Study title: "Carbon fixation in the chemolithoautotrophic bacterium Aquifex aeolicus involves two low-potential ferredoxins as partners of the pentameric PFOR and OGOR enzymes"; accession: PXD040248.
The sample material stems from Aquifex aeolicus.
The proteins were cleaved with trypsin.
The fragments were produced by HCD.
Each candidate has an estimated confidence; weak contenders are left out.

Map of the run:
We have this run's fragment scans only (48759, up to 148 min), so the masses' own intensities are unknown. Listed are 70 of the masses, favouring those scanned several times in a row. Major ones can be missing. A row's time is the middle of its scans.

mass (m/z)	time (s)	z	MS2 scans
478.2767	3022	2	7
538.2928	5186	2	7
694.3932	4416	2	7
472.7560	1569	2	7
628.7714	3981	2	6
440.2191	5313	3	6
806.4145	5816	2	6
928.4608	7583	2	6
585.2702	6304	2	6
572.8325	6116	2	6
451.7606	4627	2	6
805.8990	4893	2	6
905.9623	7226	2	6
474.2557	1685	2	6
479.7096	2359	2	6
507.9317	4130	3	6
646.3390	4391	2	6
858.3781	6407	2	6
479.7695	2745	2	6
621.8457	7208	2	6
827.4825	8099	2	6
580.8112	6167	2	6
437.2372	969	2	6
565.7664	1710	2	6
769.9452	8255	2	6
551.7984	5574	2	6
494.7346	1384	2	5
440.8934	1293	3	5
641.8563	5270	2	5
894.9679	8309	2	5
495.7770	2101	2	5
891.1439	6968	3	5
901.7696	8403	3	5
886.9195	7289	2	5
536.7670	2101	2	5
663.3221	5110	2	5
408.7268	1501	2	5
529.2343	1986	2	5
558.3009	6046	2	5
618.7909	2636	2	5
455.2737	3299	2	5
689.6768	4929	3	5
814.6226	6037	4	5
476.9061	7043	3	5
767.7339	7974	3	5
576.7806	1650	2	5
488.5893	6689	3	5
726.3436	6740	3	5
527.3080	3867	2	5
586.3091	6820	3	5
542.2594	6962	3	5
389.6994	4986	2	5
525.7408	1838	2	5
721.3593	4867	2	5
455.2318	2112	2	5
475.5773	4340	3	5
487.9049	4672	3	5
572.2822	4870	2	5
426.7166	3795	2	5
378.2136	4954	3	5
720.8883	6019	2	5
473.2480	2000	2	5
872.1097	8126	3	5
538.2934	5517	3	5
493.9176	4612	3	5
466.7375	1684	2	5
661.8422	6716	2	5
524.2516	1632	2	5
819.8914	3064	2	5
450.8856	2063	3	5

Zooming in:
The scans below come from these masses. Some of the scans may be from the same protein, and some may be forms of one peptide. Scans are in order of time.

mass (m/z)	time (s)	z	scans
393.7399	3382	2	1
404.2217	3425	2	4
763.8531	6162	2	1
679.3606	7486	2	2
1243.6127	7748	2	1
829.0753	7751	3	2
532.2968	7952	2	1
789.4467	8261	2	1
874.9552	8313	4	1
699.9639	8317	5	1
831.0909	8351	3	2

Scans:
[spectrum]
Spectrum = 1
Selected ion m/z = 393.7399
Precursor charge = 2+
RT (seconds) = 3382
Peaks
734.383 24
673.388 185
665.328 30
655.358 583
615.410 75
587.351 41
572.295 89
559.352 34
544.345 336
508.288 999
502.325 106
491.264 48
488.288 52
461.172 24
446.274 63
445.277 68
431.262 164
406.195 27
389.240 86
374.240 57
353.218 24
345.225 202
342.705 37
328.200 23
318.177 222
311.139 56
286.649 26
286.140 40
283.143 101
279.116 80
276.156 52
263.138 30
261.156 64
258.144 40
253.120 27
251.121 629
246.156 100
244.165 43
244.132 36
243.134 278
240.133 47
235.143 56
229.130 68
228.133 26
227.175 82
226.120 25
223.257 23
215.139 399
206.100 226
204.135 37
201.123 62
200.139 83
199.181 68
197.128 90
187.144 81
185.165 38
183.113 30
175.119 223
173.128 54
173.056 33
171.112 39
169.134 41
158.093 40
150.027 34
Peptide: LELLGNK, confident
Protein: Magnesium transport protein CorA (corA, O67018)
Annotated peaks:
  215.139 a2
  544.345 y5
  243.134 b2
  318.177 y3
  673.388 y6
  431.262 y4
  261.156 y2
  244.132 y2-NH3

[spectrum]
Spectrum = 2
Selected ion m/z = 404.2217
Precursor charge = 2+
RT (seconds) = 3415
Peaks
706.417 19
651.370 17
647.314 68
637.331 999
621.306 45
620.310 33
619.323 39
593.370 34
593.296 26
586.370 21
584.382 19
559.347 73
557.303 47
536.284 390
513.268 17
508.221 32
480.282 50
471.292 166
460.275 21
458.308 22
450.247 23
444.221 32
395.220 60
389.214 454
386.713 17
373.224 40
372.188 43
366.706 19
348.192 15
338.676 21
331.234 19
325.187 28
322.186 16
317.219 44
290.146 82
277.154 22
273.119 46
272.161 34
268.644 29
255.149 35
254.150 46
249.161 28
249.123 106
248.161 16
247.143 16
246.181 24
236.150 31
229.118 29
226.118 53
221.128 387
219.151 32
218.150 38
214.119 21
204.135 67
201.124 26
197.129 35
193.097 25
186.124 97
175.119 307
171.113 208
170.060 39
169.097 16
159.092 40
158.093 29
Peptide: GITFVDR, confident
Protein: Peptide deformylase (def, O66847)
Annotated peaks:
  637.331 y5
  389.214 y3
  536.284 y4
  175.119 y1
  171.113 b2
  290.146 y2
  395.220 precursor-H2O²⁺
  273.119 y2-NH3
  254.150 b3-H2O
  372.188 y3-NH3
  619.323 y5-H2O
  272.161 b3
  620.310 y5-NH3
  219.151 internal FV-CO
  158.093 y1-NH3
  268.644 y4²⁺
  366.706 y6-H2O²⁺
  247.143 internal FV
Probable second peptide in the scan: TFVEIAK/2 at m/z 404.23, with y2 218.150, b2 249.123, y3 331.234, b3 348.192, y4 460.275, y5 559.347, y6 706.417

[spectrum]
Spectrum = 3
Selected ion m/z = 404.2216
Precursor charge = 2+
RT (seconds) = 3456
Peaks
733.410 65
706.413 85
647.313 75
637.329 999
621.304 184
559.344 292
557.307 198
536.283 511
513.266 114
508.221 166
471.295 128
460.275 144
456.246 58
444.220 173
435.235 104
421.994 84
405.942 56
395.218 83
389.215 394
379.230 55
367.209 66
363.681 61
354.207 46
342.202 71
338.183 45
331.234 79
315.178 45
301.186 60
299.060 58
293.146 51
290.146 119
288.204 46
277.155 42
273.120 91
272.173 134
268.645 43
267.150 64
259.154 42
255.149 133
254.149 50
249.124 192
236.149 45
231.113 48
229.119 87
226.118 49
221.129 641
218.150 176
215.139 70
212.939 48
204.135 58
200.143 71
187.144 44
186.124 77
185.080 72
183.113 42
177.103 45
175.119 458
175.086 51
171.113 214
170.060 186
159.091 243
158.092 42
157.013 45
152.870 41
The same precursor as scan 2. Recurring here: scan 2's b2, y1, y2, y3, y4, y4²⁺ and y5.
Peptide: GITFVDR, confident
Protein: Peptide deformylase (def, O66847)
Annotated peaks:
  637.329 y5
  536.283 y4
  175.119 y1
  389.215 y3
  171.113 b2
  290.146 y2
  273.120 y2-NH3
  395.218 precursor-H2O²⁺
  254.149 b3-H2O
  268.645 y4²⁺
  158.092 y1-NH3
Probable second peptide in the scan: TFVEIAK/2 at m/z 404.23, with y2 218.150, b2 249.124, y3 331.234, y4 460.275, y5 559.344, y6 706.413

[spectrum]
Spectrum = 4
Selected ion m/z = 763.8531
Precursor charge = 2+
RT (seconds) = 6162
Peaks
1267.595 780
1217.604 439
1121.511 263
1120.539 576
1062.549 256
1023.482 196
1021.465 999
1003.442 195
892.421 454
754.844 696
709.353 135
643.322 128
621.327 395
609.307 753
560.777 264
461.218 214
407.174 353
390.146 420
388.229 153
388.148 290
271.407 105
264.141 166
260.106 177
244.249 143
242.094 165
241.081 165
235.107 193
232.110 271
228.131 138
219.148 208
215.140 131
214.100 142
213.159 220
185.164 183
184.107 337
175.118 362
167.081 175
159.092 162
Peptide: QMFVEQSEEMIR, probable
Protein: Magnesium transport protein CorA (corA, O67018)
Annotated peaks:
  1021.465 y8
  1267.595 y10
  754.844 precursor-H2O²⁺
  1120.539 y9
  892.421 y7
  390.146 b3-NH3
  175.118 y1
  407.174 b3
  232.110 a2
  560.777 y9²⁺
  1003.442 y8-H2O
  260.106 b2
  242.094 b2-H2O

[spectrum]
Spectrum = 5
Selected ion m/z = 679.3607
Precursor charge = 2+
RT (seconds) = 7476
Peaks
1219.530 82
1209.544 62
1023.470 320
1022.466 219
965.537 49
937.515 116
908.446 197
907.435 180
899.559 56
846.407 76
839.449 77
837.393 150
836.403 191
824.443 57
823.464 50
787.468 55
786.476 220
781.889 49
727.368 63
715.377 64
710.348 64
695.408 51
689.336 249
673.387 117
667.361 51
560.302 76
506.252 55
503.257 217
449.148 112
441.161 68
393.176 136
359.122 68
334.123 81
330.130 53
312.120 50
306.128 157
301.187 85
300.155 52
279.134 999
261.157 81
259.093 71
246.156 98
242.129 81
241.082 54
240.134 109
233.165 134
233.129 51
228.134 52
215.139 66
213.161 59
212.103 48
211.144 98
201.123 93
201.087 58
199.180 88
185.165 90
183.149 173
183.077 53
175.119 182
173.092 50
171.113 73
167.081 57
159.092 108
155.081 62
Peptide: EAEEILIDALNK, probable
Protein: Tetratricopeptide repeat protein (aq_1219, O67269)
Annotated peaks:
  786.476 y7
  673.387 y6
  261.157 y2
  560.302 y5
  441.161 b4-H2O
  201.087 b2
  899.559 y8
  183.077 b2-H2O
  330.130 b3
  173.092 a2
  312.120 b3-H2O
Probable second peptide in the scan: M[Oxidation]WDAFWGAEAR/2 at m/z 678.30, with y1 175.119, y2 246.156, b2 334.123, b3 449.148, y5 503.257, y6 689.336, y7 836.403, y9 1022.466

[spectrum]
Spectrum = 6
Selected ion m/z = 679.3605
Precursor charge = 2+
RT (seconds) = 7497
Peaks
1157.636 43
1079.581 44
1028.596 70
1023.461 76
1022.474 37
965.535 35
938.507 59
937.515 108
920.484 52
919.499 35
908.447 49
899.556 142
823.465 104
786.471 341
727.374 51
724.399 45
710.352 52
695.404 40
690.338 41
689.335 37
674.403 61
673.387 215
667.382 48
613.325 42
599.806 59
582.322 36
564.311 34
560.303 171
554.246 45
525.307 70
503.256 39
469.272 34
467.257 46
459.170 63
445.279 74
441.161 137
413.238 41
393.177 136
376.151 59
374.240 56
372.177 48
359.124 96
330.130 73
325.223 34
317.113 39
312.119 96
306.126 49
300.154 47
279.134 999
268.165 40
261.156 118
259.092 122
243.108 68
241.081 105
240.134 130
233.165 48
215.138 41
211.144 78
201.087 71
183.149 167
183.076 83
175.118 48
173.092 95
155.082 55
Same precursor as scan 5 and at about the same time. Recurring here: that scan's b2, b3, y2, y5, y6, y7 and y8.
Peptide: EAEEILIDALNK, probable
Protein: Tetratricopeptide repeat protein (aq_1219, O67269)
Annotated peaks:
  786.471 y7
  673.387 y6
  560.303 y5
  899.556 y8
  441.161 b4-H2O
  261.156 y2
  312.119 b3-H2O
  173.092 a2
  183.076 b2-H2O
  445.279 y4
  330.130 b3
  201.087 b2
  1028.596 y9
  459.170 b4
  374.240 y3
  372.177 internal EEI
  300.154 internal IDA
  554.246 b5-H2O
  1157.636 y10
  413.238 internal LIDA

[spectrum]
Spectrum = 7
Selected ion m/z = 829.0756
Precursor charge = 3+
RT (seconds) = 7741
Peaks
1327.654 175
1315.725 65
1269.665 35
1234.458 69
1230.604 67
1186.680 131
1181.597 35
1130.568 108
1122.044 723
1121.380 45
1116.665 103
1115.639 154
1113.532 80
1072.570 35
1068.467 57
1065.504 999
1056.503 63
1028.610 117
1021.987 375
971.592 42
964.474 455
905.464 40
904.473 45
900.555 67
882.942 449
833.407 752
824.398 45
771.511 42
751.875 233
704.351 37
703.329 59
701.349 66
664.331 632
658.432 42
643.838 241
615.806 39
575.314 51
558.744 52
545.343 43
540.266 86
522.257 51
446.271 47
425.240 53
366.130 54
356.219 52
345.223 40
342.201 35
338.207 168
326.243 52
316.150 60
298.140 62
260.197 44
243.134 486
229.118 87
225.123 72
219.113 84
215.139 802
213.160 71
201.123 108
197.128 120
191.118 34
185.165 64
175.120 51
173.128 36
Peptide: EILSDYVYTDRPESLEETLGR, confident
Protein: CinA C-terminal domain-containing protein (aq_1996, O67801)
Annotated peaks:
  1065.504 y18²⁺
  215.139 a2
  833.407 y14²⁺
  1122.044 y19²⁺
  243.134 b2
  964.474 y16²⁺
  882.942 y15²⁺
  1021.987 y17²⁺
  643.838 y11²⁺
  751.875 y13²⁺
  338.207 b3-H2O
  201.123 internal LS
  1130.568 y10
  540.266 b5-H2O
  1113.532 y10-NH3
  225.123 b2-H2O
  701.349 y12²⁺
  1056.503 y18-H2O²⁺
  298.140 internal LSD-H2O
  316.150 internal LSD
  703.329 b6-H2O
  366.130 internal SDY
  425.240 b4-H2O
  356.219 b3
  575.314 y5
  175.120 y1
  446.271 y4
  904.473 y8
  824.398 y14-H2O²⁺
  345.223 y3
  704.351 y6
  173.128 internal LS-CO

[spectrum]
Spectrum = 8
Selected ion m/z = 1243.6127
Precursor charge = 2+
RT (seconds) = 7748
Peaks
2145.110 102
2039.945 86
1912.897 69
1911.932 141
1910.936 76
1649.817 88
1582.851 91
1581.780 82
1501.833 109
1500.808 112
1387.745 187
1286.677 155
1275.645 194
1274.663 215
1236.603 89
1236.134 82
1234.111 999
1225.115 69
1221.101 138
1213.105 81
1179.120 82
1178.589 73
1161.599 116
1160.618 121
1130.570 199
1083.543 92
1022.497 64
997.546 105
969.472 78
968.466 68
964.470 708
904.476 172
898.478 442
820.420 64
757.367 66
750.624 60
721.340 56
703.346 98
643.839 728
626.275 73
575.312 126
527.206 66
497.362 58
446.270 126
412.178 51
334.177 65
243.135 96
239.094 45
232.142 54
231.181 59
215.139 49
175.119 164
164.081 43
Peptide: EILSDYVYTDRPESLEETLGR isolated at M+1, confident
Protein: CinA C-terminal domain-containing protein (aq_1996, O67801)
Annotated peaks:
  1234.111 precursor-H2O²⁺
  643.839 y11²⁺
  964.470 y16²⁺
  1130.570 y10
  904.476 y8
  175.119 y1
  1286.677 y11
  1911.932 b16 13C
  575.312 y5
  446.270 y4
  243.135 b2
  2039.945 b17
  1910.936 b16
  1178.589 y20²⁺
  820.420 b7
  721.340 b6
  232.142 y2
  215.139 a2

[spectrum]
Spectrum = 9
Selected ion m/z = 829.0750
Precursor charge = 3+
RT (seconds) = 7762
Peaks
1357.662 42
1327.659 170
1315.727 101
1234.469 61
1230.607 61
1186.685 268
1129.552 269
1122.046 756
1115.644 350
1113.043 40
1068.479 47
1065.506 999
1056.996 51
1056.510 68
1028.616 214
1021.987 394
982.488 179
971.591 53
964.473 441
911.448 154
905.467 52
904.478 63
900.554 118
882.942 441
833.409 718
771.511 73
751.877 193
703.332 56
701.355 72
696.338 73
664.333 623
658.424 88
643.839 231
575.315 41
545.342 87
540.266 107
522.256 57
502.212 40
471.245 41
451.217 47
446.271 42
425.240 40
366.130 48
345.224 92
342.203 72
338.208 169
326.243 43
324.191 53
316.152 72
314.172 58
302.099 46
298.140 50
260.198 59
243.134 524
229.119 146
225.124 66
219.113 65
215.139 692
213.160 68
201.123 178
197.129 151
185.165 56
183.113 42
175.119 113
The same precursor as scan 7 and at about the same time. Shared peaks include that scan's y12²⁺, y13²⁺, y14²⁺, y15²⁺, y16²⁺, y17²⁺, y18²⁺ and y19²⁺.
Peptide: EILSDYVYTDRPESLEETLGR, confident
Protein: CinA C-terminal domain-containing protein (aq_1996, O67801)
Annotated peaks:
  1065.506 y18²⁺
  1122.046 y19²⁺
  833.409 y14²⁺
  215.139 a2
  243.134 b2
  882.942 y15²⁺
  964.473 y16²⁺
  1021.987 y17²⁺
  643.839 y11²⁺
  751.877 y13²⁺
  201.123 internal LS
  338.208 b3-H2O
  175.119 y1
  540.266 b5-H2O
  345.224 y3
  701.355 y12²⁺
  316.152 internal LSD
  225.124 b2-H2O
  904.478 y8
  703.332 b6-H2O
  1056.996 y18-NH3²⁺
  298.140 internal LSD-H2O
  366.130 internal SDY
  183.113 internal LS-H2O
  446.271 y4
  575.315 y5
  425.240 b4-H2O
  1113.043 y19-H2O²⁺

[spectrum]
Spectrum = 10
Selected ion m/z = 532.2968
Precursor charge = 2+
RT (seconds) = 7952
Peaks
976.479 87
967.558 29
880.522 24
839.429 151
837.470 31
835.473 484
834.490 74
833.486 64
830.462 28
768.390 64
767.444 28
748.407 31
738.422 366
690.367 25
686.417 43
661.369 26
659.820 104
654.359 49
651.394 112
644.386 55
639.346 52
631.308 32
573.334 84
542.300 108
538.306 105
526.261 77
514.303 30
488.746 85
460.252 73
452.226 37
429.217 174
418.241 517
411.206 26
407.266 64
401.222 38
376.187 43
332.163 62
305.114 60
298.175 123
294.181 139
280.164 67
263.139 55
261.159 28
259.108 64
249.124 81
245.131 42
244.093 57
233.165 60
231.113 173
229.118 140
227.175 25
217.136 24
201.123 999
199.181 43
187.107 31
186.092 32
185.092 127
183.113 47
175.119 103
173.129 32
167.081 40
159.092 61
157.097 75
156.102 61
Peptide: DIPSIMIFK, confident
Protein: Magnesium transport protein CorA (corA, O67018)
Annotated peaks:
  201.123 a2
  418.241 y7²⁺
  835.473 y7
  738.422 y6
  429.217 internal PSIM
  229.118 b2
  294.181 y2
  185.092 internal PS
  298.175 a3
  651.394 y5
  542.300 internal PSIMI
  538.306 y4
  157.097 internal PS-CO
  407.266 y3
  332.163 internal SIM
  233.165 internal IF-CO
  245.131 internal IM
  167.081 internal PS-H2O
  261.159 internal IF
  217.136 internal IM-CO
Probable second peptide in the scan: DIFLIGIDR/2 at m/z 531.30, with y1 175.119, b3 376.187, y4 460.252, y5 573.334, y6 686.417, y7 833.486

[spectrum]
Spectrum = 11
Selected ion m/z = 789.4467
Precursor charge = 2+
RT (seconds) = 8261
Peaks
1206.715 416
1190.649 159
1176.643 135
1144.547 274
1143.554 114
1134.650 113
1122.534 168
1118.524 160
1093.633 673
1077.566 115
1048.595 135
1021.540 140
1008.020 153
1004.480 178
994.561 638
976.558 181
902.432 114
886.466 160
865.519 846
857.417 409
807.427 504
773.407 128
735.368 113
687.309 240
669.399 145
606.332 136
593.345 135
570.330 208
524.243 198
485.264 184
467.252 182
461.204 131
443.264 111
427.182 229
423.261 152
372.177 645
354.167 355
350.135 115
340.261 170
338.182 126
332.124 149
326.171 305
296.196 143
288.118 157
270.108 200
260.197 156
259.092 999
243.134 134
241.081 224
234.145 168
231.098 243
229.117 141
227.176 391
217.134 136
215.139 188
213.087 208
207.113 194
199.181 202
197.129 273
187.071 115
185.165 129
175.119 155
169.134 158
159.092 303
Peptide: EEILVEPVVFYIK, confident
Protein: Magnesium transport protein CorA (corA, O67018)
Annotated peaks:
  259.092 b2
  865.519 y7
  1093.633 y9
  372.177 b3
  994.561 y8
  1206.715 y10
  227.176 internal IL
  354.167 b3-H2O
  326.171 internal VEP
  197.129 internal PV
  231.098 a2
  241.081 b2-H2O
  570.330 y4
  199.181 internal IL-CO
  215.139 internal EI-CO
  485.264 b4
  467.252 b4-H2O
  976.558 y8-H2O
  169.134 internal PV-CO
  260.197 y2
  423.261 y3
  669.399 y5
  296.196 internal PVV
  229.117 internal VE
  606.332 internal PVVFY
  243.134 internal EI
  443.264 internal PVVF

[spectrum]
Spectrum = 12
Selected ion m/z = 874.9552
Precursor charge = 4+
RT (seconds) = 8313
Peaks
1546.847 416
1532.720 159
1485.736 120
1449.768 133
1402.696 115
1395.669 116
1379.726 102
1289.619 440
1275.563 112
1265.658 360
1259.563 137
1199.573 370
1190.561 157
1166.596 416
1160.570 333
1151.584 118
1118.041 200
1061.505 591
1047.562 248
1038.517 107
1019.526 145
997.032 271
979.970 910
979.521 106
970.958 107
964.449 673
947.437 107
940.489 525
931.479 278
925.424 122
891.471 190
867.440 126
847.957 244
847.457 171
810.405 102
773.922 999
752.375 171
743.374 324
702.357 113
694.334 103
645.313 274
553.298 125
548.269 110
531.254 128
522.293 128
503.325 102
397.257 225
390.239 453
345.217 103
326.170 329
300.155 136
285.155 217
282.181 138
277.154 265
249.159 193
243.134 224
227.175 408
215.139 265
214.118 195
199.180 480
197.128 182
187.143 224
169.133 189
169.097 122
Peptide: VNALNEHGEPVELTLEGFPAIVFQHELDHLK isolated at M+1, confident
Protein: Peptide deformylase (def, O66847)
Annotated peaks:
  773.922 y13²⁺
  964.449 b9
  1061.505 b10
  940.489 y16²⁺
  1289.619 b12
  1166.596 y9
  1546.847 y13
  1265.658 y10
  1160.570 b11
  326.170 internal EPV
  743.374 b14-H2O²⁺
  931.479 y16-H2O²⁺
  645.313 b12²⁺
  997.032 y17²⁺
  215.139 internal LT
  1047.562 y18²⁺
  847.957 y14²⁺ 13C
  397.257 y3
  187.143 internal LT-CO
  243.134 internal EL
  285.155 b3
  214.118 b2
  891.471 y7
  169.133 internal PV-CO
  197.128 internal PV
  752.375 b14²⁺
  847.457 y14²⁺
  1019.526 y8
  282.181 internal PAI
  300.155 internal LEG
  531.254 b10²⁺
  169.097 internal PA
  1485.736 b14-H2O
  1402.696 b13

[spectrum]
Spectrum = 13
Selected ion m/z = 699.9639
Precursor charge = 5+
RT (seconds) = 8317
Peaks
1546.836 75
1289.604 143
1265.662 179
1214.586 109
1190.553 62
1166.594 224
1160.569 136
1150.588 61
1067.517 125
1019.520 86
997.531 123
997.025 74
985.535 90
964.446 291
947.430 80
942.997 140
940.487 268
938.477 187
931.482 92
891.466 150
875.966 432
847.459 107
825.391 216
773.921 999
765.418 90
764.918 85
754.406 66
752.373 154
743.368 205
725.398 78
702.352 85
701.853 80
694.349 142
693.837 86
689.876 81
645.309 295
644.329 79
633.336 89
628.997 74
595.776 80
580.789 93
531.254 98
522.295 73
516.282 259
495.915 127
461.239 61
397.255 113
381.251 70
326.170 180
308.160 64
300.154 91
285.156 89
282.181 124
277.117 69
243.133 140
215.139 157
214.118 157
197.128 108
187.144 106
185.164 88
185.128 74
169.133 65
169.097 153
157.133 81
Peptide: VNALNEHGEPVELTLEGFPAIVFQHELDHLK, confident
Protein: Peptide deformylase (def, O66847)
Annotated peaks:
  773.921 y13²⁺
  875.966 y15²⁺
  645.309 b12²⁺
  964.446 b9
  940.487 y16²⁺
  516.282 y13³⁺
  1166.594 y9
  743.368 b14-H2O²⁺
  326.170 internal EPV
  1265.662 y10
  215.139 internal LT
  214.118 b2
  752.373 b14²⁺
  169.097 internal PA
  891.466 y7
  1289.604 b12
  243.133 internal EL
  1160.569 b11
  282.181 internal PAI
  997.531 y17²⁺ 13C
  397.255 y3
  197.128 internal PV
  847.459 y14²⁺
  187.144 internal LT-CO
  531.254 b10²⁺
  580.789 b11²⁺
  931.482 y16-H2O²⁺
  300.154 internal LEG
  765.418 y13-H2O²⁺ 13C
  285.156 b3
  633.336 y10²⁺
  1019.520 y8
  702.352 b13²⁺ 13C
  764.918 y13-H2O²⁺
  689.876 y11²⁺
  701.853 b13²⁺
  725.398 y12²⁺
  1546.836 y13
  997.025 y17²⁺
  381.251 internal PAIV
  754.406 y6
  169.133 internal PV-CO
  308.160 internal EPV-H2O
Probable second peptide in the scan: ALFELMENYIR/2 at m/z 699.86, with b2 185.128, b4 461.239, y5 694.349, y6 825.391, y7 938.477, y8 1067.517, y9 1214.586

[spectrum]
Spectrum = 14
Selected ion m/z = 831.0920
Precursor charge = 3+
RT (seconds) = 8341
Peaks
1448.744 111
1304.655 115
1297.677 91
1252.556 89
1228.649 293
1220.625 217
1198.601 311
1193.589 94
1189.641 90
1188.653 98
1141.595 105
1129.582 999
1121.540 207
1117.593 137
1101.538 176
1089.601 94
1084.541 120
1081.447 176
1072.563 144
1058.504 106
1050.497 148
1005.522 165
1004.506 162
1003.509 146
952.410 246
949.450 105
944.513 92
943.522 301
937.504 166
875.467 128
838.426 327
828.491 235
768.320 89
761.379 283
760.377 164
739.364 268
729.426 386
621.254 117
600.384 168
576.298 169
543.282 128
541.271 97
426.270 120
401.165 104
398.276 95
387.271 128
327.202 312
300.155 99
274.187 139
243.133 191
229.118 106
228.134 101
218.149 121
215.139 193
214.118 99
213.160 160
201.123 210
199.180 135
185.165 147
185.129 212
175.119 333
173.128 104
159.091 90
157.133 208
Peptide: IVNVPGSSEYFVGGFVVYSNDLK isolated at M+1, probable
Protein: CinA C-terminal domain-containing protein (aq_1996, O67801)
Annotated peaks:
  838.426 y7
  327.202 b3
  1198.601 y11
  739.364 y6
  576.298 y5
  937.504 y8
  213.160 b2
  185.165 a2
  426.270 b4
  621.254 internal PGSSEY
  1141.595 y10
  214.118 internal VGG
  398.276 a4
  1193.589 b11
  1297.677 y12

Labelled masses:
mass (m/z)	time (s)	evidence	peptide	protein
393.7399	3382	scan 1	LELLGNK	corA
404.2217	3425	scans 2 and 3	GITFVDR	def
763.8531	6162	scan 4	QMFVEQSEEMIR	corA
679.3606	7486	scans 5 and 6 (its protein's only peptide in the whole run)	EAEEILIDALNK	Tetratricopeptide repeat protein (O67269) (rests on one peptide)
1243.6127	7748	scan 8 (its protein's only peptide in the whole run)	EILSDYVYTDRPESLEETLGR isolated at M+1	CinA C-terminal domain-containing protein (O67801) (rests on one peptide)
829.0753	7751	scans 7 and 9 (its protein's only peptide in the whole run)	EILSDYVYTDRPESLEETLGR	CinA C-terminal domain-containing protein (O67801) (rests on one peptide)
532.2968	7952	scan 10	DIPSIMIFK	corA
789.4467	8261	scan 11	EEILVEPVVFYIK	corA
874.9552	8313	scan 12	VNALNEHGEPVELTLEGFPAIVFQHELDHLK isolated at M+1	def
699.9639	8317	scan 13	VNALNEHGEPVELTLEGFPAIVFQHELDHLK	def
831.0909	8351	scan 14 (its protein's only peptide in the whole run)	IVNVPGSSEYFVGGFVVYSNDLK isolated at M+1	CinA C-terminal domain-containing protein (O67801) (rests on one peptide)

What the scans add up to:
- Scans 1, 4, 10 and 11: 4 peptides of Magnesium transport protein CorA (corA, O67018). These scans cover residues 92-104, 115-123, 155-161 and 168-179 of its 319 residues.
- Scans 2, 3, 12 and 13: 2 peptides of Peptide deformylase (def, O66847). These scans cover residues 111-148 of its 169 residues.
- Scans 7, 8, 9 and 14: 2 peptides of CinA C-terminal domain-containing protein (aq_1996, O67801). These scans cover residues 63-83 and 107-129 of its 229 residues.